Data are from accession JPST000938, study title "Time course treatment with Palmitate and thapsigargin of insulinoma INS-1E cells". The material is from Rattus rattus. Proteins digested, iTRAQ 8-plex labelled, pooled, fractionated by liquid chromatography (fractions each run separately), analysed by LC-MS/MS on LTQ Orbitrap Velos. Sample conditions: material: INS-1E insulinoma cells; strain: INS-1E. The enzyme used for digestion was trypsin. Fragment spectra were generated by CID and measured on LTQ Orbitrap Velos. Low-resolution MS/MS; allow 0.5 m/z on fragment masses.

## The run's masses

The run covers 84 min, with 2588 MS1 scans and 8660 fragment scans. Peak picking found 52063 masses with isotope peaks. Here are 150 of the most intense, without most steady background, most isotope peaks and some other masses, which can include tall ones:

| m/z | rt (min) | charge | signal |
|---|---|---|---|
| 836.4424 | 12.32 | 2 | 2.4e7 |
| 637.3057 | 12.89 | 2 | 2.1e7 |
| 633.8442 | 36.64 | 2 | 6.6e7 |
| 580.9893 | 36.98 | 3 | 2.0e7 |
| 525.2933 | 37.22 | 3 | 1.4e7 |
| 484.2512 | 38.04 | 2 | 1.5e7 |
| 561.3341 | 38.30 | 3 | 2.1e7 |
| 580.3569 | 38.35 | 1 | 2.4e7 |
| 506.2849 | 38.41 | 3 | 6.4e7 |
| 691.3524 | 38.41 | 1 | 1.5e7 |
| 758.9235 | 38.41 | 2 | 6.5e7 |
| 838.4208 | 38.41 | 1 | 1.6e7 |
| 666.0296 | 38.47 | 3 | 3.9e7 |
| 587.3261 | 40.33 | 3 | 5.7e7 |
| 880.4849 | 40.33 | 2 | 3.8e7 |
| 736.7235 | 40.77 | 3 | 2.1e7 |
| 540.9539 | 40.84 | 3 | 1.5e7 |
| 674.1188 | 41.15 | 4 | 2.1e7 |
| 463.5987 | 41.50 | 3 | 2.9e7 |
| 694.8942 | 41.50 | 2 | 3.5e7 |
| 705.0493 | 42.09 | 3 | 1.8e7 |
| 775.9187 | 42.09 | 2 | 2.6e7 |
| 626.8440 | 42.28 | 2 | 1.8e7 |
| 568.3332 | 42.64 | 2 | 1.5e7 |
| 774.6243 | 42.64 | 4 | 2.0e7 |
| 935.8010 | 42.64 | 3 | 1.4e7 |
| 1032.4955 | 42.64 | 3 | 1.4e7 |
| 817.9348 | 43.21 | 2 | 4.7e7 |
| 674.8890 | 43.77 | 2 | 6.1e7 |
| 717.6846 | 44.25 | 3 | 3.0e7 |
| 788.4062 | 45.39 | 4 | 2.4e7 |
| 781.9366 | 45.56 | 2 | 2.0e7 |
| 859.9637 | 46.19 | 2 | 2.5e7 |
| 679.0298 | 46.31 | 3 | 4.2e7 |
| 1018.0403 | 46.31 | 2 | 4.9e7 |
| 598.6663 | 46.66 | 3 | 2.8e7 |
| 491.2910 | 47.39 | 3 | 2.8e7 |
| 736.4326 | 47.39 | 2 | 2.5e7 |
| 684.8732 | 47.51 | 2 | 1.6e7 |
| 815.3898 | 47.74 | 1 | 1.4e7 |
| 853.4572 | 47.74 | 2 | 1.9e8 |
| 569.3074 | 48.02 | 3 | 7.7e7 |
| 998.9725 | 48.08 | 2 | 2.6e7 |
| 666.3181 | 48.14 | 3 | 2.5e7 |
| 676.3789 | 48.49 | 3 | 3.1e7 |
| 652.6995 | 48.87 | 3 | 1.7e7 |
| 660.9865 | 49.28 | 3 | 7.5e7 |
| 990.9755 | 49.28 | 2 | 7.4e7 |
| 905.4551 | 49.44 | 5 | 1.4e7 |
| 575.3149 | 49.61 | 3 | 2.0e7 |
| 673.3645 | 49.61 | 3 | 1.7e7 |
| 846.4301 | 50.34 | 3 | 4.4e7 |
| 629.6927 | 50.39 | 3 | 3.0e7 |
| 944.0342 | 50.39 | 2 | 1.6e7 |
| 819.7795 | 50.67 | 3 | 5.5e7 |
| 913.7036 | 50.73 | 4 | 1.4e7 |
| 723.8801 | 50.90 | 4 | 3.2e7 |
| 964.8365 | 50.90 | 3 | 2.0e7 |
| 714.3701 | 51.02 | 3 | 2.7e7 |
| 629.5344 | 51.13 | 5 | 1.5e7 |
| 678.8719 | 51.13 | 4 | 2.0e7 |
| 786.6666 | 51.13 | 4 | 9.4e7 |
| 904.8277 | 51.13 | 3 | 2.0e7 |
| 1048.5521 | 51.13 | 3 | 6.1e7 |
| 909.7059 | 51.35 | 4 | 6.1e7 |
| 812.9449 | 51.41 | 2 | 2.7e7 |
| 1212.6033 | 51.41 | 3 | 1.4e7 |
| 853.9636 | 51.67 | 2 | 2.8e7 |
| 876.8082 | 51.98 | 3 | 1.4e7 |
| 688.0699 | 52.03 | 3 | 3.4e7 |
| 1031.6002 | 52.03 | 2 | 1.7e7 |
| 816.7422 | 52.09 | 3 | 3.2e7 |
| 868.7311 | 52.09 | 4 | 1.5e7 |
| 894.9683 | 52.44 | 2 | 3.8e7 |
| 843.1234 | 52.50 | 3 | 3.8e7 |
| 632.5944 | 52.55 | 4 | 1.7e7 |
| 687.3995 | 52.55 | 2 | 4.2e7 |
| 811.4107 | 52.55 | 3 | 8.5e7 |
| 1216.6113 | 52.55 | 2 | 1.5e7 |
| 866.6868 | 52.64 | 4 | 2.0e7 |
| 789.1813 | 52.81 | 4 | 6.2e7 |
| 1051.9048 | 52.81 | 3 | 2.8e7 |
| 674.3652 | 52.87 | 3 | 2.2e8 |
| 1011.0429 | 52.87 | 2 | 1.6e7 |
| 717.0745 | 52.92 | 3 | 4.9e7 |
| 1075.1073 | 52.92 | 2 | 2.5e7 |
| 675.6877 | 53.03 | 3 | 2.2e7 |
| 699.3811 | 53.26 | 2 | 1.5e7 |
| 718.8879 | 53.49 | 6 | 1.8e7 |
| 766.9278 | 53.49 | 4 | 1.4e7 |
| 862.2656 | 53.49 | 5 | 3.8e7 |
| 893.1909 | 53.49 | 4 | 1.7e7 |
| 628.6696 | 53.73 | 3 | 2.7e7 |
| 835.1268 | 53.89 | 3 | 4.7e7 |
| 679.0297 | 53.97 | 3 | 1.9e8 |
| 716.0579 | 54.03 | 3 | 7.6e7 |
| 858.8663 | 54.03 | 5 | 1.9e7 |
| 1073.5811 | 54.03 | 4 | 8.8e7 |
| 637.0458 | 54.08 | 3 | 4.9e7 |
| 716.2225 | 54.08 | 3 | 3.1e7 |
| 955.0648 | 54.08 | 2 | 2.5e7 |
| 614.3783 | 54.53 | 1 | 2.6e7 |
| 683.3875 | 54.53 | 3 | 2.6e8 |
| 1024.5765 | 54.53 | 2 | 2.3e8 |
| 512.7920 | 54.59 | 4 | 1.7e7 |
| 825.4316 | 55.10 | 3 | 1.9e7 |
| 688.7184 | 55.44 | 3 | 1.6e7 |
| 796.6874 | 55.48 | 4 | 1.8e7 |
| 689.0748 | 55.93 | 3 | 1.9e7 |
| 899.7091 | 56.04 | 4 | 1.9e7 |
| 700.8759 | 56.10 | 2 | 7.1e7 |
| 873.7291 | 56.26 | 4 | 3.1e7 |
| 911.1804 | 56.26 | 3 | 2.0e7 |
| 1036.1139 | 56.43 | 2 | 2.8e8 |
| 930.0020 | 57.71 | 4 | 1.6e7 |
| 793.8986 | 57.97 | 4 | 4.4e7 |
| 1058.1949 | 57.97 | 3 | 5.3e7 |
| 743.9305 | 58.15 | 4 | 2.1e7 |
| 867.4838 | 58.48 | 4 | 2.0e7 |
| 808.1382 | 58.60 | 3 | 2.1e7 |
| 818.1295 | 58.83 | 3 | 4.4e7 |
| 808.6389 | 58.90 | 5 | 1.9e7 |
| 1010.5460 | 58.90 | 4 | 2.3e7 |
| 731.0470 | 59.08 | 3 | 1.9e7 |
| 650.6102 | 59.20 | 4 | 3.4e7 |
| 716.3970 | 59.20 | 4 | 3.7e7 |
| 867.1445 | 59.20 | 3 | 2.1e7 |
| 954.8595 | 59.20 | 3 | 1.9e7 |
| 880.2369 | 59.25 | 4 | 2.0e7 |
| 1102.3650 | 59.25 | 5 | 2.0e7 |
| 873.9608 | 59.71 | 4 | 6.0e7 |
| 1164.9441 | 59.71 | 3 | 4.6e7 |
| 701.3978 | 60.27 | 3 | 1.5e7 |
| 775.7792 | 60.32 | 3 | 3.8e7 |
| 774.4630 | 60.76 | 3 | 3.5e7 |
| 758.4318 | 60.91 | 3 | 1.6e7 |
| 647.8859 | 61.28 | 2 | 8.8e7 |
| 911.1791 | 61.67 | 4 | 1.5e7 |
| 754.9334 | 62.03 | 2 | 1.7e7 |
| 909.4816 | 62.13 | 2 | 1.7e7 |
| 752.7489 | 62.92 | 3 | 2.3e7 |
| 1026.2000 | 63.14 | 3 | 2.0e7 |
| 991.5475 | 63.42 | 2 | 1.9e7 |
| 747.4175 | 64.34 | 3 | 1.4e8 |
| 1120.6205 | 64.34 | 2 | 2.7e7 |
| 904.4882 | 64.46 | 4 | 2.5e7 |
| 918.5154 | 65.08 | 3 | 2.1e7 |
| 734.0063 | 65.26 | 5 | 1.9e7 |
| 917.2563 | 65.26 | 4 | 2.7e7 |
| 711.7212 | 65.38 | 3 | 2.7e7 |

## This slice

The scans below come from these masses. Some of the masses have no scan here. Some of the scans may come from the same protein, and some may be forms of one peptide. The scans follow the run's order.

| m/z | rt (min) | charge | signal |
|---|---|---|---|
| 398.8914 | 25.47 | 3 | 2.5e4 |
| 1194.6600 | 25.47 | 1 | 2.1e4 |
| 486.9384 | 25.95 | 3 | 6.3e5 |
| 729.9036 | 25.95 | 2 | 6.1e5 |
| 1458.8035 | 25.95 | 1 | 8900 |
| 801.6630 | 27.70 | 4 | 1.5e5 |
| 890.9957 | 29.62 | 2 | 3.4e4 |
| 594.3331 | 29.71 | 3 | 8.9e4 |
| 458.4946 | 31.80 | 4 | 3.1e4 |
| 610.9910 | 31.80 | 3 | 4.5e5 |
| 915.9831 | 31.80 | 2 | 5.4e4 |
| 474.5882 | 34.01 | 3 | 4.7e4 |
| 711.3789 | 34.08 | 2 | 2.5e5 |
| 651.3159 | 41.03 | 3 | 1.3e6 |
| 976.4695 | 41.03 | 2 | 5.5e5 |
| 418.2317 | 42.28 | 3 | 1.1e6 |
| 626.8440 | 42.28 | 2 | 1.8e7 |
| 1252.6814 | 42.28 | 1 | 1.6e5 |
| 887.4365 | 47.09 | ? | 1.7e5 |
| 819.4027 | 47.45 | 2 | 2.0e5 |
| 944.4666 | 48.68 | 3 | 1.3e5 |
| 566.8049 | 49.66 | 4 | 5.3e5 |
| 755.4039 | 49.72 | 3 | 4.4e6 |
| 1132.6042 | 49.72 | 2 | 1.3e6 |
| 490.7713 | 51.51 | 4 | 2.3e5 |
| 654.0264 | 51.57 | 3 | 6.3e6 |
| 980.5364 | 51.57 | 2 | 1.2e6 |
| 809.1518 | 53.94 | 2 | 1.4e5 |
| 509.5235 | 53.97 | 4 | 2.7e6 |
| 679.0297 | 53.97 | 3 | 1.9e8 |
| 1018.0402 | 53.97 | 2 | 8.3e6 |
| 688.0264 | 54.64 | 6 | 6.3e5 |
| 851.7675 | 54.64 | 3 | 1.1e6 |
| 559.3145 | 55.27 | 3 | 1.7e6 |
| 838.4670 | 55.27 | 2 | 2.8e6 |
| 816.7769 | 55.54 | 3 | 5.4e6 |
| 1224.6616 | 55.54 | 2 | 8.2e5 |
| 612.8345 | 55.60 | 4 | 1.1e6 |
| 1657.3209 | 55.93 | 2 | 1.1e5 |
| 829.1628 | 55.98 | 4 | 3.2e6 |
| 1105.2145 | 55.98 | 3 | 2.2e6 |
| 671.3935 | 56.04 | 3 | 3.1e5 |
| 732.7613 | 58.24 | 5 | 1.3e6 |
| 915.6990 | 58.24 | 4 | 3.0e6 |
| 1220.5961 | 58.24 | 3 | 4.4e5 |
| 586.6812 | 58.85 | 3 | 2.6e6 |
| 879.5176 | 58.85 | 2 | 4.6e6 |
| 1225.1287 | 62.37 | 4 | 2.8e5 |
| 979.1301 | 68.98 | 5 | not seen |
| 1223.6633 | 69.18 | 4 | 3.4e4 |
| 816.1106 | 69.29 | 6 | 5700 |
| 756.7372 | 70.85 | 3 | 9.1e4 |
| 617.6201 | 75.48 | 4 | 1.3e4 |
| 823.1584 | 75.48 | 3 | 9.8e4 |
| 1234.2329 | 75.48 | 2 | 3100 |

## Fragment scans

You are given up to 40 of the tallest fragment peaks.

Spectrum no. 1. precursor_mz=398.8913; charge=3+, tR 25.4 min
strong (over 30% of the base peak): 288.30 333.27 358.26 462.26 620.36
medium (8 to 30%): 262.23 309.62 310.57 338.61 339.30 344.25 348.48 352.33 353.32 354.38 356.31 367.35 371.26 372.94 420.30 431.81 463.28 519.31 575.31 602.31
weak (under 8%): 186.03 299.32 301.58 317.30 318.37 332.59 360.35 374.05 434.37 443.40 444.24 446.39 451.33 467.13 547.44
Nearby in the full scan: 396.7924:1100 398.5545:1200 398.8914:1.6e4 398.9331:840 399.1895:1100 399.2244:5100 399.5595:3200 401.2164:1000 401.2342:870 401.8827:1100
Peptide call: [+304.2054]-DVTLEASR
Confidence: very strong
Fragment annotation: 462.26 y4 | 358.26 b4-H2O++ | 333.27 y3 | 288.30 y5++ | 620.36 b3 | 431.81 b5++ | 519.31 b2 | 575.31 y5 | 338.61 y6++ | 367.35 b4++ | 602.31 b3-H2O | 262.23 y2 | 420.30 b1 | 463.28 y4 iso1 | 444.24 y4-H2O

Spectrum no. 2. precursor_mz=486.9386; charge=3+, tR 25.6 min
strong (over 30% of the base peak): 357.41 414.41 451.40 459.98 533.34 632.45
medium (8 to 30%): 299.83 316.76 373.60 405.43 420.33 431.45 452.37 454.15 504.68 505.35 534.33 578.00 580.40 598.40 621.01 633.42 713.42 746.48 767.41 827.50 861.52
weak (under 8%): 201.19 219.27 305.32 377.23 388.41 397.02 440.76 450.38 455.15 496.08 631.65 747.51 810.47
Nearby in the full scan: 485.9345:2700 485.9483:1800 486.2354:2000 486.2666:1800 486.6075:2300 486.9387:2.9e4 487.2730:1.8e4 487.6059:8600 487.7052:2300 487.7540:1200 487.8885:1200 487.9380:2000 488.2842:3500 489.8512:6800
Peptide call: [+304.2054]-DLVNDM[+15.9949]K[+304.2054]
Confidence: very strong
Fragment annotation: 414.41 y4++ | 632.45 b3 | 451.40 y1 | 533.34 b2 | 357.41 y3++ | 405.43 y4-H2O++ | 633.42 b3 iso1 | 598.40 y2 | 746.48 b4 | 713.42 y3 | 452.37 y1 iso1 | 420.33 b1 | 431.45 b5++ | 827.50 y4 | 299.83 y2++ | 534.33 b2 iso1 | 580.40 y2-H2O | 504.68 b6++ | 316.76 b3++ | 861.52 b5 | 810.47 y4-NH3 | 747.51 b4 iso1

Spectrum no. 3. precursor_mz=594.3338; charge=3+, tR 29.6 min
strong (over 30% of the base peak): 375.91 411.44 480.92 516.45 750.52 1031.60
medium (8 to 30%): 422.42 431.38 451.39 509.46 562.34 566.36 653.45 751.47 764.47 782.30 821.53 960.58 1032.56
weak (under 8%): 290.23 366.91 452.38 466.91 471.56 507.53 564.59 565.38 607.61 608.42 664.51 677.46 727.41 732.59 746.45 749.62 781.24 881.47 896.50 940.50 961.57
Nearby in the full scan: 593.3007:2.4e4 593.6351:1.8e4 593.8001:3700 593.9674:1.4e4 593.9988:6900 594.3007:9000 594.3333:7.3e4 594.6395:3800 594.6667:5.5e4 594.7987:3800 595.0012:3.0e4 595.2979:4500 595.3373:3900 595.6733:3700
Peptide call: [+304.2054]-SAVDSPVAPSDK[+304.2054]
Confidence: very strong
Fragment annotation: 750.52 y4 | 375.91 y4++ | 516.45 b8++ | 480.92 b7++ | 1031.60 b8 | 411.44 y5++ | 960.58 b7 | 751.47 y4 iso1 | 431.38 b6++ | 451.39 y1 | 1032.56 b8 iso1 | 764.47 b5 | 422.42 b6-H2O++ | 509.46 y7++ | 566.36 y2 | 821.53 y5 | 653.45 y3 | 562.34 b3 | 961.57 b7 iso1 | 452.38 y1 iso1 | 746.45 b5-H2O | 507.53 b8-H2O++ | 608.42 b10++ | 677.46 b4

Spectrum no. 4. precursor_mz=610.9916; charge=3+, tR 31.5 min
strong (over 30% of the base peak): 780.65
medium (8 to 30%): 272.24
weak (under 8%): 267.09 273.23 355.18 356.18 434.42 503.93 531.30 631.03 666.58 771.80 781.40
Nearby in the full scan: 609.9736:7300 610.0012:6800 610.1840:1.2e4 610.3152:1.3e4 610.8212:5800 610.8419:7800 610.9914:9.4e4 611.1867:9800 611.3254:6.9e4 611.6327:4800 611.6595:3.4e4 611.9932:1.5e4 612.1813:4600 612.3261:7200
Peptide call: [+304.2054]-ELRDQNAEALDPR
Confidence: strong
Fragment annotation: 780.65 b11++ | 272.24 y2

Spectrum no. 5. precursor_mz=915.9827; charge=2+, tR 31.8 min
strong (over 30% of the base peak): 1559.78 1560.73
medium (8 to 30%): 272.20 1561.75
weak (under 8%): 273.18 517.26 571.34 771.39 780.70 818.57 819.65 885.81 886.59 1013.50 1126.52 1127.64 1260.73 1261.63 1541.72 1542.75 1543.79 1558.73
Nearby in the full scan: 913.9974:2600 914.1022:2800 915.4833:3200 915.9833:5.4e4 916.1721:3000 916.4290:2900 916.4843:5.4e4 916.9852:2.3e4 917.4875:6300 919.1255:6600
Peptide call: [+304.2054]-ELRDQNAEALDPR
Confidence: strong
Fragment annotation: 1559.78 b11 | 1560.73 b11 iso1 | 272.20 y2 | 818.57 b4 | 1260.73 b8 | 1542.75 b11-NH3 | 1261.63 b8 iso1 | 819.65 b4 iso1 | 1543.79 b11-NH3 iso1 | 1541.72 b11-H2O | 1013.50 y9 | 571.34 y5 | 771.39 y7

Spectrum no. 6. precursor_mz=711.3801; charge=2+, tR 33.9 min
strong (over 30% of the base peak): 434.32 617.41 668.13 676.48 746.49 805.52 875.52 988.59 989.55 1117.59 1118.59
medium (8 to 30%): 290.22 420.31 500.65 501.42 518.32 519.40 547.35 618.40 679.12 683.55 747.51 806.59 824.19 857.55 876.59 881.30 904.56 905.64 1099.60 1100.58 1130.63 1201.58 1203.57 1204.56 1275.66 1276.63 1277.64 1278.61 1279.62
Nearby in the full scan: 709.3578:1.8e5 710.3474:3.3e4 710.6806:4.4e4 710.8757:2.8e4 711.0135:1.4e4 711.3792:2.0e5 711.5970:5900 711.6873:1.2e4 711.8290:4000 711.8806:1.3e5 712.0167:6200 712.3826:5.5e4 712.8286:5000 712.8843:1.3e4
Peptide call: [+304.2054]-ELEEVSQQR
Confidence: very strong
Fragment annotation: 988.59 y8 | 434.32 b1 | 875.52 y7 | 617.41 y5 | 746.49 y6 | 805.52 b4 | 676.48 b3 | 989.55 y8 iso1 | 904.56 b5 | 547.35 b2 | 518.32 y4 | 876.59 y7 iso1 | 747.51 y6 iso1 | 905.64 b5 iso1 | 857.55 y7-H2O | 806.59 b4 iso1 | 618.40 y5 iso1

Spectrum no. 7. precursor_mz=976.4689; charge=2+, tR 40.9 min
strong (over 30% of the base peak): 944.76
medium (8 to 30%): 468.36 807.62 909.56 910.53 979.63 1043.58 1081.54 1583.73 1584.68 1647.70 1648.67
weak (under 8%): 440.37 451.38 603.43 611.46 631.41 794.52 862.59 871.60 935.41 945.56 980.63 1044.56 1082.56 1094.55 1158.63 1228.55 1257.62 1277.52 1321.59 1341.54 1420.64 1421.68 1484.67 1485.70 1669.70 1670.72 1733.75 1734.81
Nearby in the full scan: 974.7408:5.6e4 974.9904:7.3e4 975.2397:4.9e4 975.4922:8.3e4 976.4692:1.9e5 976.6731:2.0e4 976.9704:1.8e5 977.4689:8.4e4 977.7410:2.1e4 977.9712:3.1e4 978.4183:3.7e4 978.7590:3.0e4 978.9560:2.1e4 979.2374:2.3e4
Peptide call: [+304.2054]-YYYDGDM[+15.9949]IC[+57.0215]K[+304.2054]
Confidence: very strong
Fragment annotation: 909.56 b4 | 1081.54 b6 | 1043.58 y6 | 468.36 b1 | 910.53 b4 iso1 | 871.60 y4 | 631.41 b2 | 1044.56 y6 iso1 | 1082.56 b6 iso1 | 794.52 b3 | 1321.59 y8 | 1158.63 y7 | 451.38 y1 | 611.46 y2 | 1341.54 b8 | 440.37 a1 | 1228.55 b7 | 603.43 a2

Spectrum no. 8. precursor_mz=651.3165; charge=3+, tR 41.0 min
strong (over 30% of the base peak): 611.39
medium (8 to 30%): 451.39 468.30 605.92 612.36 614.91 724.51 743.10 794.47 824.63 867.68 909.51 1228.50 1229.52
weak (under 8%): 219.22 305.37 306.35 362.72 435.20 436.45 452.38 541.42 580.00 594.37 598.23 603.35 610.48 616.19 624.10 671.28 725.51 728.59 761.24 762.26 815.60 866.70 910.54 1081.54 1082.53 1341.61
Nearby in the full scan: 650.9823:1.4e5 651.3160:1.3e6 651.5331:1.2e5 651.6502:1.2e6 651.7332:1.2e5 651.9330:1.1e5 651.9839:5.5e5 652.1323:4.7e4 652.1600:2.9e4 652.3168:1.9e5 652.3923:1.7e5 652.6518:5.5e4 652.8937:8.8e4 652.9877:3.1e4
Same neutral mass as scan 7, at another charge and at about the same time. Shared peaks include scan 7's b1, b3, b4, b6, b7, b8, y1 and y2.
Peptide call: [+304.2054]-YYYDGDM[+15.9949]IC[+57.0215]K[+304.2054]
Confidence: very strong
Fragment annotation: 611.39 y2 | 451.39 y1 | 614.91 b7++ | 468.30 b1 | 724.51 y3 | 1228.50 b7 | 612.36 y2 iso1 | 794.47 b3 | 605.92 b7-H2O++ | 1229.52 b7 iso1 | 909.51 b4 | 743.10 y9++ | 306.35 y2++ | 580.00 y7++ | 671.28 b8++ | 1081.54 b6 | 603.35 a2 | 1341.61 b8 | 725.51 y3 iso1 | 436.45 y4++ | 452.38 y1 iso1 | 594.37 y2-NH3 | 362.72 y3++ | 541.42 b6++ | 910.54 b4 iso1 | 1082.53 b6 iso1

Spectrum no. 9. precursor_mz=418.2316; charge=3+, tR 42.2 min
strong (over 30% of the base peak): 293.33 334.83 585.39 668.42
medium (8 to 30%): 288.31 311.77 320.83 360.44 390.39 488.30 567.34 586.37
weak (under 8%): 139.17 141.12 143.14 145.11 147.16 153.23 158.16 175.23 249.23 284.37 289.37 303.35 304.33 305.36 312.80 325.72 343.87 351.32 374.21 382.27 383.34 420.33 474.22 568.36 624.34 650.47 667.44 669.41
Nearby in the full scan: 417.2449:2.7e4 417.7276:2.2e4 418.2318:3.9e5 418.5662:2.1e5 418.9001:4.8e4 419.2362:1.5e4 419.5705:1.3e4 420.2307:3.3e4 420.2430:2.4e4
Peptide call: [+304.2054]-DFTPAELR
Confidence: very strong
Fragment annotation: 293.33 y5++ | 585.39 y5 | 334.83 b3++ or y6-H2O++ | 668.42 b3 | 567.34 b2 | 288.31 y2 | 586.37 y5 iso1 | 488.30 y4 | 420.33 b1 | 343.87 y6++ | 374.21 b4-H2O++ | 650.47 b3-H2O | 175.23 y1

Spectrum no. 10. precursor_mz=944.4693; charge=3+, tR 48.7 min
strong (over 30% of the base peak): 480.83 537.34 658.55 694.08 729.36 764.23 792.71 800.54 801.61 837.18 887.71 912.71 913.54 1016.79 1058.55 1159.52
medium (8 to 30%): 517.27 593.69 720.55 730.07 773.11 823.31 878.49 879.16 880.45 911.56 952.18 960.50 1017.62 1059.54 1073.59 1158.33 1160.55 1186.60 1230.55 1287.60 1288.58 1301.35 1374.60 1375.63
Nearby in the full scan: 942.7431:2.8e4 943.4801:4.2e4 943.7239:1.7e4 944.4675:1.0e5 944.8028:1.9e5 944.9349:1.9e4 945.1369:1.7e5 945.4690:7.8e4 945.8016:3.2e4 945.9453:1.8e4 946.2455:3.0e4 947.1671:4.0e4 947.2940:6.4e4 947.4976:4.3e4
Peptide call: [+304.2054]-SNSTEHLLEAASGATEEPADATLGR
Confidence: very strong
Fragment annotation: 1016.79 b17++ | 800.54 y8 | 694.08 b10++ | 658.55 b9++ | 1159.52 y11 | 837.18 b14++ | 1058.55 y10 | 480.83 b6++ | 729.36 b11++ | 887.71 b15++ | 537.34 b7++ | 823.31 b5 or y17++ | 1160.55 y11 iso1 | 911.56 y9-H2O | 1059.54 y10 iso1 | 1374.60 y14 | 1287.60 y13 | 773.11 b12++ | 517.27 y5 | 1288.58 y13 iso1 | 952.18 b16++ | 878.49 b15-H2O++ | 1375.63 y14 iso1 | 1158.33 b20++ | 1230.55 y12 | 960.50 b6 | 1073.59 b7 | 1186.60 b8

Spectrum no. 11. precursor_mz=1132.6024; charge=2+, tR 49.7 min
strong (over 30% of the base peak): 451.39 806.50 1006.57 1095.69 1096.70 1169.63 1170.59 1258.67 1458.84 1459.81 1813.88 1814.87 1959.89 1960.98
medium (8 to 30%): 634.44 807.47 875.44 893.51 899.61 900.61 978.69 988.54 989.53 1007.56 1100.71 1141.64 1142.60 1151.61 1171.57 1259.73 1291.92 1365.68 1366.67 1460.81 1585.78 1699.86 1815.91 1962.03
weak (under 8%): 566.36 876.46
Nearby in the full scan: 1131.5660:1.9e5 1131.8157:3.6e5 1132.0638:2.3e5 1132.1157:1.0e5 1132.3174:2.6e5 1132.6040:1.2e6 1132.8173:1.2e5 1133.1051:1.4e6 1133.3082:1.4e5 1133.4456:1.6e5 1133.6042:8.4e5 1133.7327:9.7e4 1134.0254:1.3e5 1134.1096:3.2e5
Peptide call: [+304.2054]-GSGQGDSLYPVGYLDK[+304.2054]
Confidence: very strong
Fragment annotation: 1095.69 y7 | 1169.63 b9 | 806.50 b6 | 1096.70 y7 iso1 | 1170.59 b9 iso1 | 1813.88 b15 | 1458.84 y10 | 451.39 y1 | 1814.87 b15 iso1 | 1459.81 y10 iso1 | 1006.57 b8 | 1258.67 y8 | 807.47 b6 iso1 | 1365.68 b11 | 899.61 y5 | 988.54 b8-H2O | 1007.56 b8 iso1 | 1141.64 a9 | 1259.73 y8 iso1 | 1366.67 b11 iso1 | 634.44 b4 | 893.51 b7 | 875.44 b7-H2O | 1151.61 b9-H2O | 900.61 y5 iso1 | 1585.78 b13 | 566.36 y2

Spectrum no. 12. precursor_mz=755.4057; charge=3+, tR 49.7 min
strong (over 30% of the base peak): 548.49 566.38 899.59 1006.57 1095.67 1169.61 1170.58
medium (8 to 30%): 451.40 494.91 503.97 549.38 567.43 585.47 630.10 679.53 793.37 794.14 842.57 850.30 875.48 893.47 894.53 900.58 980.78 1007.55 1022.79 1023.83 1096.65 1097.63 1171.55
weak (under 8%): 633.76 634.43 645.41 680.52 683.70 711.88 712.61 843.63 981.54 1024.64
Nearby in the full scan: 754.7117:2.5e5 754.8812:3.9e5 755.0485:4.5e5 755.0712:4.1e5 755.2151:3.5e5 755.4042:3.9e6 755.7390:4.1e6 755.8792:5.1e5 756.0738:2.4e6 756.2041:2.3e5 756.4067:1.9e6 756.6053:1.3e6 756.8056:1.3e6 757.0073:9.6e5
Same neutral mass as scan 11, at another charge and at about the same time. The peaks in common include scan 11's b4, b7, b8, b9, y1, y2, y5 and y7.
Peptide call: [+304.2054]-GSGQGDSLYPVGYLDK[+304.2054]
Confidence: very strong
Fragment annotation: 548.49 y7++ | 1169.61 b9 | 1006.57 b8 | 566.38 y2 | 1095.67 y7 | 1170.58 b9 iso1 | 899.59 y5 | 679.53 y3 | 1096.65 y7 iso1 | 630.10 y8++ | 451.40 y1 | 793.37 b13++ | 1007.55 b8 iso1 | 842.57 y4 | 850.30 b14++ | 494.91 b8-H2O++ | 585.47 b9++ | 900.58 y5 iso1 | 875.48 b7-H2O | 503.97 b8++ | 567.43 y2 iso1 | 893.47 b7 | 711.88 b12++ | 843.63 y4 iso1 | 680.52 y3 iso1 | 683.70 b11++ | 634.43 b4 | 633.76 b10++

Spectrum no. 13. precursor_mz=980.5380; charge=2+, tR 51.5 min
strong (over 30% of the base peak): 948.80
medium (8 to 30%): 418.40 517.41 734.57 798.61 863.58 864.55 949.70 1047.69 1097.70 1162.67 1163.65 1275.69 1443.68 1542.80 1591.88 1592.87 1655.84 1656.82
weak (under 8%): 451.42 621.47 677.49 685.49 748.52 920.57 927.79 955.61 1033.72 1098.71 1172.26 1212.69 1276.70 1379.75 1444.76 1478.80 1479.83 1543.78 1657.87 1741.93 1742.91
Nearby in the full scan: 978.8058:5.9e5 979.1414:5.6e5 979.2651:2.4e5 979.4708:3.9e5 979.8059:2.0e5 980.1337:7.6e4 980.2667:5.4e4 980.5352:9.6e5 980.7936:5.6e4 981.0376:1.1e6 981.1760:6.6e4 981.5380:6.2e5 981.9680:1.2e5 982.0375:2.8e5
Peptide call: [+304.2054]-LVC[+57.0215]ADIADISM[+15.9949]K[+304.2054]
Confidence: very strong
Fragment annotation: 863.58 b5 | 1162.67 b8 | 418.40 b1 | 517.41 b2 | 1163.65 b8 iso1 | 1275.69 b9 | 798.61 y4 | 1542.80 y11 | 1047.69 b7 | 1097.70 y7 | 864.55 b5 iso1 | 1443.68 y10 | 1543.78 y11 iso1 | 1276.70 b9 iso1 | 685.49 y3 | 451.42 y1 | 1444.76 y10 iso1 | 677.49 b3 | 1098.71 y7 iso1 | 1212.69 y8 | 748.52 b4

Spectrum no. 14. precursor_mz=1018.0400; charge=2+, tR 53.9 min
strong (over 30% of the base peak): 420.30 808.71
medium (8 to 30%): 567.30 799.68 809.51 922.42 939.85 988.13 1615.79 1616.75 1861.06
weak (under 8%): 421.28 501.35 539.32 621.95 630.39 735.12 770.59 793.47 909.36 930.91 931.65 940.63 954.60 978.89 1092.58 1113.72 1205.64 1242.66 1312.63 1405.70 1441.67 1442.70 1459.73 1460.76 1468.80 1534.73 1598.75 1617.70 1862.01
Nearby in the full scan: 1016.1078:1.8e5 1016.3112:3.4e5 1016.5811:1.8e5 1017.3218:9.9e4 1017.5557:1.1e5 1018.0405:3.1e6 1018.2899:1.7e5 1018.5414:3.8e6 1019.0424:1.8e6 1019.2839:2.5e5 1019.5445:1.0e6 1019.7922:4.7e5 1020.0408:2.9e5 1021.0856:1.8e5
Peptide call: [+304.2054]-DFPEEVAIAEELGRR
Confidence: very strong
Fragment annotation: 808.71 y14++ | 420.30 b1 | 1861.06 b14 | 1615.79 y14 | 1616.75 y14 iso1 | 799.68 y14-H2O++ | 567.30 b2 | 922.42 b5 | 1862.01 b14 iso1 | 1113.72 y10 | 793.47 b4 | 1242.66 y11 | 1092.58 b7 | 1405.70 b10 | 1205.64 b8 | 1468.80 y13 | 630.39 y5 | 501.35 y4 | 539.32 a2 | 735.12 y13++ | 1598.75 y14-NH3 | 621.95 y11++ | 421.28 b1 iso1 | 1534.73 b11

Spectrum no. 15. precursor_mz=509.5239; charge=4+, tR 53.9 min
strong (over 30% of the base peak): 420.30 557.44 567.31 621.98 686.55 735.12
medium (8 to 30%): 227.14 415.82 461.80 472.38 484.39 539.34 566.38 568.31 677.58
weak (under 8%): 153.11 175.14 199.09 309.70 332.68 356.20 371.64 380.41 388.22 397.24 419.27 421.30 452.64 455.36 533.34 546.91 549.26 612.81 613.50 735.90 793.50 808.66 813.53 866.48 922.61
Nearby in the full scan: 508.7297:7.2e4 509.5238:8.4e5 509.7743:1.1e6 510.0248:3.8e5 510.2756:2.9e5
Same neutral mass as scan 14, at another charge and at about the same time. Recurring here: that scan's b1, b2, b4, y11++, y13++ and y14++.
Peptide call: [+304.2054]-DFPEEVAIAEELGRR
Confidence: very strong
Fragment annotation: 567.31 b2 | 621.98 y11++ | 735.12 y13++ | 686.55 y12++ | 420.30 b1 | 557.44 y10++ | 539.34 a2 | 472.38 y8++ | 415.82 y7++ | 484.39 y4-NH3 | 568.31 b2 iso1 | 677.58 y12-H2O++ | 461.80 b5++ | 808.66 y14++ | 793.50 b4 | 380.41 y6++ | 388.22 y3 | 813.53 y7-NH3 | 421.30 b1 iso1 | 175.14 y1

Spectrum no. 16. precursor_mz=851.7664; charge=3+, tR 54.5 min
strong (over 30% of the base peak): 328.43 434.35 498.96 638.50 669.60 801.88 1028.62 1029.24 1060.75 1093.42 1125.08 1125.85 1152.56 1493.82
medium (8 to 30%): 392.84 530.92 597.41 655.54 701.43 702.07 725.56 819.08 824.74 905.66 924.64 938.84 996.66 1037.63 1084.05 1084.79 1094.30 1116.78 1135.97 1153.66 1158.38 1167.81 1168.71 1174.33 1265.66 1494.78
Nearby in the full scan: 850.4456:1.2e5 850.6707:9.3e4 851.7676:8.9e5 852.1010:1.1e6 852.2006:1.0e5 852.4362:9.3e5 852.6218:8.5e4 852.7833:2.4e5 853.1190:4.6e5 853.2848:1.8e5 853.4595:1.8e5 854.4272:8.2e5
Peptide call: [+304.2054]-EYQQALDILDM[+15.9949]EEPINRR
Confidence: very strong
Fragment annotation: 1152.56 b7 | 1493.82 b10 | 1060.75 y8 or y17++ | 328.43 y5++ | 434.35 b1 | 638.50 y5-NH3 | 1153.66 b7 iso1 | 530.92 y8++ | 725.56 b3 | 1494.78 b10 iso1 | 597.41 b2 | 701.43 y11++ | 392.84 y9+++ or y6++ | 924.64 b5 | 1037.63 b6 | 1265.66 b8 | 655.54 y5

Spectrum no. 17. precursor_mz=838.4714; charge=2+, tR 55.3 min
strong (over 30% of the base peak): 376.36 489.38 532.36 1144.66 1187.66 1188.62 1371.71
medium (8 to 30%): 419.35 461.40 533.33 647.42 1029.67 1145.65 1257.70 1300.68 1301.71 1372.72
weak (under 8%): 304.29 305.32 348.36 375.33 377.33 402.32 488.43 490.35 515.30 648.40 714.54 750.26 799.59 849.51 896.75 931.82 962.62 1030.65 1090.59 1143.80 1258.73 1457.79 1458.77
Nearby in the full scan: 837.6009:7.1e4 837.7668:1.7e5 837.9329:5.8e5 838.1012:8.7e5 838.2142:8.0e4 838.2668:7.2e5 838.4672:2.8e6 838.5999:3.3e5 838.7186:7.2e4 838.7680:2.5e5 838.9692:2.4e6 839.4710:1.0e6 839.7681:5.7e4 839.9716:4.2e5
Peptide call: [+304.2054]-ALPQLSDDIPFR
Confidence: very strong
Fragment annotation: 1187.66 y10 | 532.36 y4 | 1188.62 y10 iso1 | 376.36 b1 | 1144.66 b8 | 489.38 b2 | 1300.68 y11 | 647.42 y5 | 1145.65 b8 iso1 | 1029.67 b7 | 533.33 y4 iso1 | 1301.71 y11 iso1 | 419.35 y3 | 461.40 a2 | 1257.70 b9 | 849.51 y7 | 648.40 y5 iso1 | 1030.65 b7 iso1 | 1258.73 b9 iso1 | 304.29 y2-H2O | 714.54 b4 | 962.62 y8 | 402.32 y3-NH3 | 490.35 b2 iso1 | 348.36 a1 | 377.33 b1 iso1 | 896.75 b6-H2O | 799.59 a5 | 515.30 y4-NH3 | 1090.59 y9

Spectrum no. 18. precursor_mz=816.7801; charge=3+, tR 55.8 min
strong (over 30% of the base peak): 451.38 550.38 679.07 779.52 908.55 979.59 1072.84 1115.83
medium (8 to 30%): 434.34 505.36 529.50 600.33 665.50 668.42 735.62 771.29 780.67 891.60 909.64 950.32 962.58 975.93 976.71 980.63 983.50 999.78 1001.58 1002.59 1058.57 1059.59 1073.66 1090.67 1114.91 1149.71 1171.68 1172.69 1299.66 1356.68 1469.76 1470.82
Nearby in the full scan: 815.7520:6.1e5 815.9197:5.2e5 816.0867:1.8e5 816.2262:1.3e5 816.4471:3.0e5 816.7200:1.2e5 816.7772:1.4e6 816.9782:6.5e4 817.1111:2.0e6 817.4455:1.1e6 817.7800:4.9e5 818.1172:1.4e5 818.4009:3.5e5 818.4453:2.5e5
Peptide call: [+304.2054]-EAYFSVGLQGIAENDVK[+304.2054]
Confidence: very strong
Fragment annotation: 679.07 b10++ | 979.59 y6 | 908.55 y5 | 451.38 y1 | 779.52 y4 | 550.38 y2 | 980.63 y6 iso1 | 1001.58 b6 | 1058.57 b7 | 668.42 b3 | 735.62 b11++ | 771.29 b12++ | 1469.76 b11 | 1171.68 b8 | 999.78 b16++ or y16-NH3++ | 1299.66 b9 | 909.64 y5 iso1 | 1149.71 y8 | 665.50 y3 | 434.34 b1 | 962.58 y6-NH3 | 983.50 b6-H2O | 950.32 b15++ | 1470.82 b11 iso1 | 1002.59 b6 iso1 | 1172.69 b8 iso1 | 505.36 b2 | 1059.59 b7 iso1 | 780.67 y4 iso1 | 1356.68 b10

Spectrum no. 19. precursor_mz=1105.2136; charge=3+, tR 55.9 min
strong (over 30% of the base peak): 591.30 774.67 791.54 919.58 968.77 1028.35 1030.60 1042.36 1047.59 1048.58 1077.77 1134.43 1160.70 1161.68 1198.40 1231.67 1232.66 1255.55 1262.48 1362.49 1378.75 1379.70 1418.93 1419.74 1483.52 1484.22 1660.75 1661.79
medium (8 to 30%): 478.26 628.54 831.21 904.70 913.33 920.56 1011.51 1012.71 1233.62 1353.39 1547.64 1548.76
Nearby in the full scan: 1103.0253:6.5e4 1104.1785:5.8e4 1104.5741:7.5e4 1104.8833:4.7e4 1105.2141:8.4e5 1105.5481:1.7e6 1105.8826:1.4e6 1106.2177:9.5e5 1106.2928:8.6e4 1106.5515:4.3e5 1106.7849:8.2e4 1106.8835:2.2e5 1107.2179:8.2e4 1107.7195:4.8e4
Peptide call: [+304.2054]-NVHLQDEDYEIM[+15.9949]QFAIQQSLLESSR
Confidence: very strong
Fragment annotation: 1483.52 b22++ | 1047.59 y9 | 1160.70 y10 | 1231.67 y11 | 1418.93 b21++ | 1232.66 y11 iso1 | 968.77 b13++ | 1048.58 y9 iso1 | 1042.36 b14++ | 1134.43 b16++ | 919.58 y8 | 774.67 b10++ | 1077.77 b15++ | 791.54 y7 | 1161.68 y10 iso1 | 1198.40 b17++ | 1262.48 b18++ | 1255.55 b8 | 1661.79 b11 iso1 | 1660.75 b11 | 591.30 y5 | 1362.49 b20++ | 1378.75 y12 | 831.21 b11++ | 904.70 b12++ | 1547.64 b10 | 1011.51 b6 | 1353.39 b20-H2O++ | 920.56 y8 iso1 | 628.54 b8++ | 478.26 y4 | 1548.76 b10 iso1

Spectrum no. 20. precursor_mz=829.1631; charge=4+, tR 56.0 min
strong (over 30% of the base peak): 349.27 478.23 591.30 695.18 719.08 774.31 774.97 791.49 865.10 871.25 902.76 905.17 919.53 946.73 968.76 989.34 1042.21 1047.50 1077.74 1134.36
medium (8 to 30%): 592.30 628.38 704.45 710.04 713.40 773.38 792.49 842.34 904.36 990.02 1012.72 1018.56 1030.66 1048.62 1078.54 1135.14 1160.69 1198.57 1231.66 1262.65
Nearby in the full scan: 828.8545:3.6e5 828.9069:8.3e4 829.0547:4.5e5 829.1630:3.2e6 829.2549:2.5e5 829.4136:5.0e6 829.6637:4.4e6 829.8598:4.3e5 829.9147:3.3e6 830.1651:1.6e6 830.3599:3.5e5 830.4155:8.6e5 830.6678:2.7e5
The same neutral mass as scan 19, at another charge and at about the same time. Recurring here: scan 19's b17++, y4, y5, y7, y8, y9, y10 and y11.
Peptide call: [+304.2054]-NVHLQDEDYEIM[+15.9949]QFAIQQSLLESSR
Confidence: very strong
Fragment annotation: 1077.74 b15++ | 1134.36 b16++ | 791.49 y7 | 968.76 b13++ | 774.31 b10++ | 1047.50 y9 | 478.23 y4 | 591.30 y5 | 1042.21 b14++ | 349.27 y3 | 919.53 y8 | 904.36 b12++ | 704.45 y6 | 773.38 y7-H2O | 628.38 b8++ | 792.49 y7 iso1 | 1231.66 y11 | 710.04 b9++ | 1198.57 b17++ | 1048.62 y9 iso1 | 1160.69 y10 | 592.30 y5 iso1

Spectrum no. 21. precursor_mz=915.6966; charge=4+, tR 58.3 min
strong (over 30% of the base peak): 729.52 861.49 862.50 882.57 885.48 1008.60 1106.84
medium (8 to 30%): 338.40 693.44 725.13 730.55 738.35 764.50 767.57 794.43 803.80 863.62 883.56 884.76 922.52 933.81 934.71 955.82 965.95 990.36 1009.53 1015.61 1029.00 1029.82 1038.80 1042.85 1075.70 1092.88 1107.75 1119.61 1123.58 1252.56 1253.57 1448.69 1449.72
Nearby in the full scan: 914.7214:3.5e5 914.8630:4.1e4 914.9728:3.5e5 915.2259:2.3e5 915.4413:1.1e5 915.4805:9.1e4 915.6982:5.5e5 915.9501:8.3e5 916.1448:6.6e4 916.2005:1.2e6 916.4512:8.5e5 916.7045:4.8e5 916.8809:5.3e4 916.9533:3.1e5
Peptide call: [+304.2054]-SFLDDFESK[+304.2054]YSFHPVEDFPAPEEYR
Confidence: strong
Fragment annotation: 861.49 y7 | 1106.84 b13++ | 862.50 y7 iso1 | 1008.60 y8 | 882.57 b5 | 1252.56 y10 | 693.44 y5 | 1009.53 y8 iso1 | 1448.69 y12 or b19++ | 767.57 b4 | 1123.58 y9 | 1253.57 y10 iso1 | 738.35 b13+++ | 803.80 b15+++ | 338.40 y2 | 725.13 y12++ | 883.56 b5 iso1 | 764.50 y6

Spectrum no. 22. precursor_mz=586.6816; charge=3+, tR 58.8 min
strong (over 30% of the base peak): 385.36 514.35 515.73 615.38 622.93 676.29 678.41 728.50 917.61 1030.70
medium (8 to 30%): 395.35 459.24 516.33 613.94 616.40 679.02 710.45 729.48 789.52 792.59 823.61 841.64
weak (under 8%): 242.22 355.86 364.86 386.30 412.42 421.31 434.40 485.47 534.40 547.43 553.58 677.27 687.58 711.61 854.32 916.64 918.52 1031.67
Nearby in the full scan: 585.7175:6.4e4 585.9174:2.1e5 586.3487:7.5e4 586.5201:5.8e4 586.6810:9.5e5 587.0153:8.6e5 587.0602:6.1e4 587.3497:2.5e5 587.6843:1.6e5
Peptide call: [+304.2054]-ELELQILTEPIR
Confidence: very strong
Fragment annotation: 615.38 y5 | 515.73 b6++ | 917.61 b5 | 728.50 y6 | 622.93 b8++ | 514.35 y4 | 385.36 y3 | 678.41 b9-H2O++ | 1030.70 b6 | 710.45 y6-H2O | 823.61 y7-H2O | 459.24 b5++ | 613.94 b8-H2O++ | 841.64 y7 | 395.35 b4++ | 789.52 b4 | 616.40 y5 iso1 | 792.59 b11++ | 729.48 y6 iso1 | 687.58 b9++ | 547.43 b2 | 711.61 y6-H2O iso1 | 355.86 y6-H2O++ | 412.42 y7-H2O++ | 918.52 b5 iso1 | 364.86 y6++ | 434.40 b1 | 485.47 y8++ | 1031.67 b6 iso1 | 386.30 y3 iso1 | 421.31 y7++

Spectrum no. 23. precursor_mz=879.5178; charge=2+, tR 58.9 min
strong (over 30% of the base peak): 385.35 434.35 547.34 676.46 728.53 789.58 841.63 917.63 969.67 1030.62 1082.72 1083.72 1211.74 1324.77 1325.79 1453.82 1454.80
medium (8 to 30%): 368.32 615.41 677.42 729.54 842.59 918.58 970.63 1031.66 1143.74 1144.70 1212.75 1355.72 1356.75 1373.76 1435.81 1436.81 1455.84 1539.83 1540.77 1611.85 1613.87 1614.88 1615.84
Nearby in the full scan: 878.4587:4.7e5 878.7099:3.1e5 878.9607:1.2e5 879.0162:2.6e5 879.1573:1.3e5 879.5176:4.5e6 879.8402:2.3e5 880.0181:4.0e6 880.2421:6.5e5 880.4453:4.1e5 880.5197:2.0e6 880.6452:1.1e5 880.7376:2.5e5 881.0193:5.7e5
The same neutral mass as scan 22, at another charge and at about the same time. The peaks in common include scan 22's b2, b4, b5, b6, y3, y5, y6 and y7.
Peptide call: [+304.2054]-ELELQILTEPIR
Confidence: very strong
Fragment annotation: 1324.77 y11 | 434.35 b1 | 1082.72 y9 | 676.46 b3 | 1325.79 y11 iso1 | 917.63 b5 | 1211.74 y10 | 385.35 y3 | 728.53 y6 | 969.67 y8 | 1030.62 b6 | 841.63 y7 | 1083.72 y9 iso1 | 547.34 b2 | 789.58 b4 | 1212.75 y10 iso1 | 1143.74 b7 | 615.41 y5 | 918.58 b5 iso1 | 970.63 y8 iso1 | 729.54 y6 iso1 | 842.59 y7 iso1 | 677.42 b3 iso1 | 1144.70 b7 iso1 | 1031.66 b6 iso1 | 1373.76 b9 | 368.32 y3-NH3

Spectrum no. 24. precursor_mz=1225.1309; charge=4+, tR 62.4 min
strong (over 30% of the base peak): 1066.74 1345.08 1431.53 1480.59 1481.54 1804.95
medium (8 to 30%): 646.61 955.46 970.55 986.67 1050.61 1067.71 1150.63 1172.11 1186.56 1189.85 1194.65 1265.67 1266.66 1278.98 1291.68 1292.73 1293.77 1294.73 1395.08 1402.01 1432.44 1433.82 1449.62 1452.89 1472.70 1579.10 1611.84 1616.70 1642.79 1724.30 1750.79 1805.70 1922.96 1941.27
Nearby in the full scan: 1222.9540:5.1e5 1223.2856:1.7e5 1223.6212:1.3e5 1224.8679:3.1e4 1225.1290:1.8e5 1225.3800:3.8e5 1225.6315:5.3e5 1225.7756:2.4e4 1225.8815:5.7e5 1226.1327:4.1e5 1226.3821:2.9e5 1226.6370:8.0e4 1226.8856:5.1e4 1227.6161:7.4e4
Peptide call: [+304.2054]-VSDIEPTM[+15.9949]PFTK[+304.2054]FDIALSAGDVPVQYC[+57.0215]PQPTNGIVYFR
Confidence: weak
Fragment annotation: 1480.59 b22++ | 1066.74 y9 | 1345.08 b19++ | 1291.68 y11 | 1724.30 b26++ | 1067.71 y9 iso1 | 1265.67 b17++ | 646.61 y11++ | 1433.82 y12-H2O | 1292.73 y11 iso1 | 1642.79 b25++ | 1194.65 y10

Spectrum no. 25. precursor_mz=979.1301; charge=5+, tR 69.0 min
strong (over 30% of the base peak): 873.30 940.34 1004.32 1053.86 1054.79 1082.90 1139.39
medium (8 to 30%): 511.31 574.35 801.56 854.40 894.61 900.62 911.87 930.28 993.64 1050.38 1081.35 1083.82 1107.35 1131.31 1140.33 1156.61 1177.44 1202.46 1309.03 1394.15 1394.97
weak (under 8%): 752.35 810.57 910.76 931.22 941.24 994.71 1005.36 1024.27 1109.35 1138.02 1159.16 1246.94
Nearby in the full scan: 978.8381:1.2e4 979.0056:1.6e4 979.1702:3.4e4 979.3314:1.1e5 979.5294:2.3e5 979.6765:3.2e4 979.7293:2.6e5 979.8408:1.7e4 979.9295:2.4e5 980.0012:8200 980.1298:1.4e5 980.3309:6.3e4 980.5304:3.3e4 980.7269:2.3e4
Peptide call: [+304.2054]-ASNTSEVYFDGVK[+304.2054]VPAENVLGEVGDGFK[+304.2054]VAVNILNNGR
Confidence: strong
Fragment annotation: 1053.86 b14++ or y17++ | 1004.32 b13++ | 993.64 b7 | 1309.03 b19++ | 1394.15 y24++ or b21++ | 1202.46 b17++ | 894.61 b6 | 1156.61 b8 | 1138.02 b16++ | 994.71 b7 iso1

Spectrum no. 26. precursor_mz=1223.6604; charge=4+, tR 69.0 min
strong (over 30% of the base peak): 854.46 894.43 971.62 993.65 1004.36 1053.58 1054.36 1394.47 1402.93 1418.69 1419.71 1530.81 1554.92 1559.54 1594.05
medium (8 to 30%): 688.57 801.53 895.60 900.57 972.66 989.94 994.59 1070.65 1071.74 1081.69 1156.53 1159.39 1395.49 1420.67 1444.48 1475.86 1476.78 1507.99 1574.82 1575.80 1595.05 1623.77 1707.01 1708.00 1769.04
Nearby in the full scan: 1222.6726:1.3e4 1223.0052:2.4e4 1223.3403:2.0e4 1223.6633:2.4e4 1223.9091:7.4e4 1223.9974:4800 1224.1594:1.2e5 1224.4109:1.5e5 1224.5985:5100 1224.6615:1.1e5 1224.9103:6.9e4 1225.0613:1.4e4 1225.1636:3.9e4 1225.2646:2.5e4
The same neutral mass as scan 25, in a different charge state and at about the same time. Shared peaks include that scan's b6, b7, b8 and b13++.
Peptide call: [+304.2054]-ASNTSEVYFDGVK[+304.2054]VPAENVLGEVGDGFK[+304.2054]VAVNILNNGR
Confidence: strong
Fragment annotation: 1418.69 b10 | 1419.71 b10 iso1 | 993.65 b7 | 1004.36 b13++ | 894.43 b6 | 1594.05 b25++ | 1402.93 b32+++ | 1053.58 b14++ or y17++ | 1156.53 b8 | 1574.82 b12 | 1475.86 b11 | 1507.99 b23++ | 994.59 b7 iso1 | 895.60 b6 iso1 | 1575.80 b12 iso1

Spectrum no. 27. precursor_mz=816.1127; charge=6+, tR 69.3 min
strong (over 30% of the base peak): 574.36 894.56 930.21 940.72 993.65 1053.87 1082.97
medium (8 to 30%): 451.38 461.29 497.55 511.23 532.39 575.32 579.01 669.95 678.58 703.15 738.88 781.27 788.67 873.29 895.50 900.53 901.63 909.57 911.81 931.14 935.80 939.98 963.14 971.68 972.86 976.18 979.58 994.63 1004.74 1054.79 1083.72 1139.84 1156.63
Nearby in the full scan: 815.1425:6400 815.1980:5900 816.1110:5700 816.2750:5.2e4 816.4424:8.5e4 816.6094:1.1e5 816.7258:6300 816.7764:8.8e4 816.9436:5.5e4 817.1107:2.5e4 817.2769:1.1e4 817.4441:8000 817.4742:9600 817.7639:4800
Same neutral mass as scan 25, in a different charge state and at about the same time. Recurring here: that scan's b6, b7 and b8.
Peptide call: [+304.2054]-ASNTSEVYFDGVK[+304.2054]VPAENVLGEVGDGFK[+304.2054]VAVNILNNGR
Confidence: weak
Fragment annotation: 1053.87 b14++ or y17++ | 894.56 b6 | 993.65 b7 | 895.50 b6 iso1 | 994.63 b7 iso1 | 678.58 b4 | 1156.63 b8

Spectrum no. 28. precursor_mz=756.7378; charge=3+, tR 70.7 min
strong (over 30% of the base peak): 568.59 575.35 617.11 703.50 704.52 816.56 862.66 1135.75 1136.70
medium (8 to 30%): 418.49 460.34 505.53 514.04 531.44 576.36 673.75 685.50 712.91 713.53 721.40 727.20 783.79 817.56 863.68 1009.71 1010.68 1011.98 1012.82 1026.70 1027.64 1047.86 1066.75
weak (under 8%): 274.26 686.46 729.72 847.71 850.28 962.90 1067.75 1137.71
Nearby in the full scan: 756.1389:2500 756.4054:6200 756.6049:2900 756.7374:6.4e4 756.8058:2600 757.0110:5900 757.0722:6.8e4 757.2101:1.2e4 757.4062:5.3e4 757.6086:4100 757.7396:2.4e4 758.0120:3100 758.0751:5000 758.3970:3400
Peptide call: [+304.2054]-LRTC[+57.0215]SSVTVAWLGTQER
Confidence: weak
Next best: [+304.2054]-LSESPNTK[+304.2054]TESPPC[+57.0215]L - very weak
More than one sequence is compatible with the scan.
Fragment annotation, taking the likeliest candidate: 703.50 y6 | 704.52 y6 iso1 | 783.79 b11++ | 1009.71 b6 | 505.53 b6++ | 1010.68 b6 iso1 | 673.75 y12++ | 1047.86 b16++ | 418.49 b4++ or b1 | 685.50 y6-H2O | 847.71 y15++

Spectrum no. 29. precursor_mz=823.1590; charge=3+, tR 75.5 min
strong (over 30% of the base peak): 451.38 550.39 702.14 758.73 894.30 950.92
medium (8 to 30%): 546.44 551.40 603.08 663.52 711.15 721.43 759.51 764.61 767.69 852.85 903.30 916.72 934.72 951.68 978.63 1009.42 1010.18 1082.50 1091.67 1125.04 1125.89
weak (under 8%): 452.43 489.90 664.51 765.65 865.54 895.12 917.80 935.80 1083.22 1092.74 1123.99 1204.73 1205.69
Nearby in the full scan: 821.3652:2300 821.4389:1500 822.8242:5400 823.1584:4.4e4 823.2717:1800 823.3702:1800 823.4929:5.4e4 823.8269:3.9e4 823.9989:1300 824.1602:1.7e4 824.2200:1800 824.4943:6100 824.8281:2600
Peptide call: [+304.2054]-C[+57.0215]TADILLLDTLLGTLVK[+304.2054]
Confidence: very strong
Fragment annotation: 550.39 y2 | 758.73 b11-H2O++ | 451.38 y1 | 894.30 b14-H2O++ | 702.14 b10-H2O++ | 603.08 b8++ | 711.15 b10++ | 1009.42 b16++ | 764.61 y4 | 551.40 y2 iso1 | 1091.67 b7 | 934.72 y6 | 767.69 b11++ | 546.44 b7++ | 663.52 y3 | 903.30 b14++ | 978.63 b6 | 852.85 b13++ | 1204.73 b8 | 865.54 b5 | 489.90 b6++ | 1205.69 b8 iso1 | 765.65 y4 iso1 | 935.80 y6 iso1 | 664.51 y3 iso1 | 1092.74 b7 iso1 | 452.43 y1 iso1

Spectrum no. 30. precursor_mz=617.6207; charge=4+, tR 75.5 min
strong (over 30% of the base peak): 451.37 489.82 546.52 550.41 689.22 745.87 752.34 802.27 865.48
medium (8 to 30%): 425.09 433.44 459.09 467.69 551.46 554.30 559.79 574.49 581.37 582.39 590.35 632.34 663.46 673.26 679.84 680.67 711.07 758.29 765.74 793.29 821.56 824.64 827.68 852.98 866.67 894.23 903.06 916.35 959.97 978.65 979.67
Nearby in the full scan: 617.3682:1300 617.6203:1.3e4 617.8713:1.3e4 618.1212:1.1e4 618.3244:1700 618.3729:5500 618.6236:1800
Same neutral mass as scan 29, in a different charge state and at about the same time. The peaks in common include that scan's b6++, b7++, b10++, b13++, b14++, y1, y2 and y3.
Peptide call: [+304.2054]-C[+57.0215]TADILLLDTLLGTLVK[+304.2054]
Confidence: very strong
Fragment annotation: 451.37 y1 | 550.41 y2 | 546.52 b7++ | 689.22 y10++ | 489.82 b6++ | 745.87 y11++ | 752.34 b4 | 802.27 y12++ | 865.48 b5 | 978.65 b6 | 903.06 b14++ | 866.67 b5 iso1 | 852.98 b13++ | 894.23 b14-H2O++ | 433.44 y1-H2O or b5++ | 916.35 y14++ | 632.34 y9++ | 711.07 b10++ | 821.56 y5 | 551.46 y2 iso1 | 979.67 b6 iso1 | 663.46 y3

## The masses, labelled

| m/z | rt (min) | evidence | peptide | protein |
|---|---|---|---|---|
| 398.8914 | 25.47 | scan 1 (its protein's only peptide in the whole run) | [+304.2054]-DVTLEASR | Ppp2r2d (or a close relative) (rests on one peptide) |
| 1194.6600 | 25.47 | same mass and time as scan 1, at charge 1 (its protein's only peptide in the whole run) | [+304.2054]-DVTLEASR | Ppp2r2d (or a close relative) (rests on one peptide) |
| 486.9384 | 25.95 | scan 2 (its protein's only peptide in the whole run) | [+304.2054]-DLVNDM[+15.9949]K[+304.2054] | Anxa5 (rests on one peptide) |
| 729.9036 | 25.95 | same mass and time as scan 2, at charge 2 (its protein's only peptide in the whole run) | [+304.2054]-DLVNDM[+15.9949]K[+304.2054] | Anxa5 (rests on one peptide) |
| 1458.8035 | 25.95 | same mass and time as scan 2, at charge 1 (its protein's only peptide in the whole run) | [+304.2054]-DLVNDM[+15.9949]K[+304.2054] | Anxa5 (rests on one peptide) |
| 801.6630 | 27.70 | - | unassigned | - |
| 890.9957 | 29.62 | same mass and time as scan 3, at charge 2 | [+304.2054]-SAVDSPVAPSDK[+304.2054] | Pitrm1 |
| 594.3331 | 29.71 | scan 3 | [+304.2054]-SAVDSPVAPSDK[+304.2054] | Pitrm1 |
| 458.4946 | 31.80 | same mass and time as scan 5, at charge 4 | [+304.2054]-ELRDQNAEALDPR | Ankrd13a |
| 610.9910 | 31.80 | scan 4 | [+304.2054]-ELRDQNAEALDPR | Ankrd13a |
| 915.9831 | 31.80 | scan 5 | [+304.2054]-ELRDQNAEALDPR | Ankrd13a |
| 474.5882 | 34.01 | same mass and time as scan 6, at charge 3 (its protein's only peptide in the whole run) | [+304.2054]-ELEEVSQQR | Vps54 (rests on one peptide) |
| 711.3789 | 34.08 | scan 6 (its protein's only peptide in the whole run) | [+304.2054]-ELEEVSQQR | Vps54 (rests on one peptide) |
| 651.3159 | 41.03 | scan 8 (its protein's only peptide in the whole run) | [+304.2054]-YYYDGDM[+15.9949]IC[+57.0215]K[+304.2054] | Gabpa (rests on one peptide) |
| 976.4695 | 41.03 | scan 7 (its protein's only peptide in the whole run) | [+304.2054]-YYYDGDM[+15.9949]IC[+57.0215]K[+304.2054] | Gabpa (rests on one peptide) |
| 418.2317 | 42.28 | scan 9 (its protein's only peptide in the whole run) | [+304.2054]-DFTPAELR | Pgrmc1 (rests on one peptide) |
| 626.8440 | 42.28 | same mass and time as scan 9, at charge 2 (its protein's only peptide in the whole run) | [+304.2054]-DFTPAELR | Pgrmc1 (rests on one peptide) |
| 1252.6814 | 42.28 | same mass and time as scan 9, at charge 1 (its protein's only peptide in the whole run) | [+304.2054]-DFTPAELR | Pgrmc1 (rests on one peptide) |
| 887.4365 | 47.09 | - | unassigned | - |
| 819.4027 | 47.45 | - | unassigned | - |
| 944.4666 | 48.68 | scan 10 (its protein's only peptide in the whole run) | [+304.2054]-SNSTEHLLEAASGATEEPADATLGR | Sh2b2 (rests on one peptide) |
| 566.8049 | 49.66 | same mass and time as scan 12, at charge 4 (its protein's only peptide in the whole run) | [+304.2054]-GSGQGDSLYPVGYLDK[+304.2054] | Emc4 (rests on one peptide) |
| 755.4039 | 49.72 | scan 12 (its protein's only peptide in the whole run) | [+304.2054]-GSGQGDSLYPVGYLDK[+304.2054] | Emc4 (rests on one peptide) |
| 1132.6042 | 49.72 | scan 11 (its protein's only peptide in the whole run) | [+304.2054]-GSGQGDSLYPVGYLDK[+304.2054] | Emc4 (rests on one peptide) |
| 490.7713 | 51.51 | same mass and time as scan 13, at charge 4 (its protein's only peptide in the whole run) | [+304.2054]-LVC[+57.0215]ADIADISM[+15.9949]K[+304.2054] | Rnmt (rests on one peptide) |
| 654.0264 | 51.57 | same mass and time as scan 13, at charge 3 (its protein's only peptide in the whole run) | [+304.2054]-LVC[+57.0215]ADIADISM[+15.9949]K[+304.2054] | Rnmt (rests on one peptide) |
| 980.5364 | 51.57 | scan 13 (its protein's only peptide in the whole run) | [+304.2054]-LVC[+57.0215]ADIADISM[+15.9949]K[+304.2054] | Rnmt (rests on one peptide) |
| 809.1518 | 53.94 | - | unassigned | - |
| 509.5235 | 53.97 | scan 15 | [+304.2054]-DFPEEVAIAEELGRR | Gcg |
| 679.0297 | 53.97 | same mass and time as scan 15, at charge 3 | [+304.2054]-DFPEEVAIAEELGRR | Gcg |
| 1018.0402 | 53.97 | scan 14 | [+304.2054]-DFPEEVAIAEELGRR | Gcg |
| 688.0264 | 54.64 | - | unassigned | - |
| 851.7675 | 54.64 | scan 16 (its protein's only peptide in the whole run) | [+304.2054]-EYQQALDILDM[+15.9949]EEPINRR | Cdc16 (rests on one peptide) |
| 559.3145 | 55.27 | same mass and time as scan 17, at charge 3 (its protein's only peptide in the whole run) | [+304.2054]-ALPQLSDDIPFR | Erlec1 (rests on one peptide) |
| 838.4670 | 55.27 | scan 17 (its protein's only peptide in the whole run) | [+304.2054]-ALPQLSDDIPFR | Erlec1 (rests on one peptide) |
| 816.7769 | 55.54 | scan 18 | [+304.2054]-EAYFSVGLQGIAENDVK[+304.2054] | Pitrm1 |
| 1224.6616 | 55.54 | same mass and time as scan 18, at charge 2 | [+304.2054]-EAYFSVGLQGIAENDVK[+304.2054] | Pitrm1 |
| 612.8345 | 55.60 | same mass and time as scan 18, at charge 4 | [+304.2054]-EAYFSVGLQGIAENDVK[+304.2054] | Pitrm1 |
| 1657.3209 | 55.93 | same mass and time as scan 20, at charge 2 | [+304.2054]-NVHLQDEDYEIM[+15.9949]QFAIQQSLLESSR | Ankrd13a |
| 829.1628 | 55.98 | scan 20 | [+304.2054]-NVHLQDEDYEIM[+15.9949]QFAIQQSLLESSR | Ankrd13a |
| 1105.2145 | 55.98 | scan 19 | [+304.2054]-NVHLQDEDYEIM[+15.9949]QFAIQQSLLESSR | Ankrd13a |
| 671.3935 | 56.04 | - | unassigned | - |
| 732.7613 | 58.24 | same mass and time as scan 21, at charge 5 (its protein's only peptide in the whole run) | [+304.2054]-SFLDDFESK[+304.2054]YSFHPVEDFPAPEEYR | Wipf2 (rests on one peptide) |
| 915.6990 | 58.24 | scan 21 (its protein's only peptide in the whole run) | [+304.2054]-SFLDDFESK[+304.2054]YSFHPVEDFPAPEEYR | Wipf2 (rests on one peptide) |
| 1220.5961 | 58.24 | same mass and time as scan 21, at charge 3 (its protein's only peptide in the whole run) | [+304.2054]-SFLDDFESK[+304.2054]YSFHPVEDFPAPEEYR | Wipf2 (rests on one peptide) |
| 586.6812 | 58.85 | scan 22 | [+304.2054]-ELELQILTEPIR | Arhgef7 |
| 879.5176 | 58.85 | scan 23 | [+304.2054]-ELELQILTEPIR | Arhgef7 |
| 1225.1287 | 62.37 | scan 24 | [+304.2054]-VSDIEPTM[+15.9949]PFTK[+304.2054]FDIALSAGDVPVQYC[+57.0215]PQPTNGIVYFR (uncertain) | Pitrm1, if the peptide is right |
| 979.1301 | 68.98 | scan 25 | [+304.2054]-ASNTSEVYFDGVK[+304.2054]VPAENVLGEVGDGFK[+304.2054]VAVNILNNGR | Acadvl |
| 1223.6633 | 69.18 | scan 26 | [+304.2054]-ASNTSEVYFDGVK[+304.2054]VPAENVLGEVGDGFK[+304.2054]VAVNILNNGR | Acadvl |
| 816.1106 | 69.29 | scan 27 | [+304.2054]-ASNTSEVYFDGVK[+304.2054]VPAENVLGEVGDGFK[+304.2054]VAVNILNNGR (uncertain) | Acadvl, if the peptide is right |
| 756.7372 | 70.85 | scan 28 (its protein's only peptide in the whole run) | [+304.2054]-LRTC[+57.0215]SSVTVAWLGTQER (only a guess) | Ndnf, if the peptide is right (rests on one peptide) |
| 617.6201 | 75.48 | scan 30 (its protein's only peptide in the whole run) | [+304.2054]-C[+57.0215]TADILLLDTLLGTLVK[+304.2054] | Ubr5 (rests on one peptide) |
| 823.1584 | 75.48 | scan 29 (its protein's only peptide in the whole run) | [+304.2054]-C[+57.0215]TADILLLDTLLGTLVK[+304.2054] | Ubr5 (rests on one peptide) |
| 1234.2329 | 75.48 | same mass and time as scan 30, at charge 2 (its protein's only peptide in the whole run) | [+304.2054]-C[+57.0215]TADILLLDTLLGTLVK[+304.2054] | Ubr5 (rests on one peptide) |

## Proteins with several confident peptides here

- Scans 3 and 18: 2 peptides of Presequence protease, mitochondrial (Pitrm1, A0A0G2K6D5, Rattus norvegicus). These scans cover residues 385-401 and 959-970 of its 1035 residues. Scan 24 may belong here too.
- Scans 4, 5, 19 and 20: 2 peptides of Ankyrin repeat domain 13a (Ankrd13a, A0A8I5ZL63, Rattus norvegicus). These scans cover residues 247-259 and 696-720 of its 809 residues.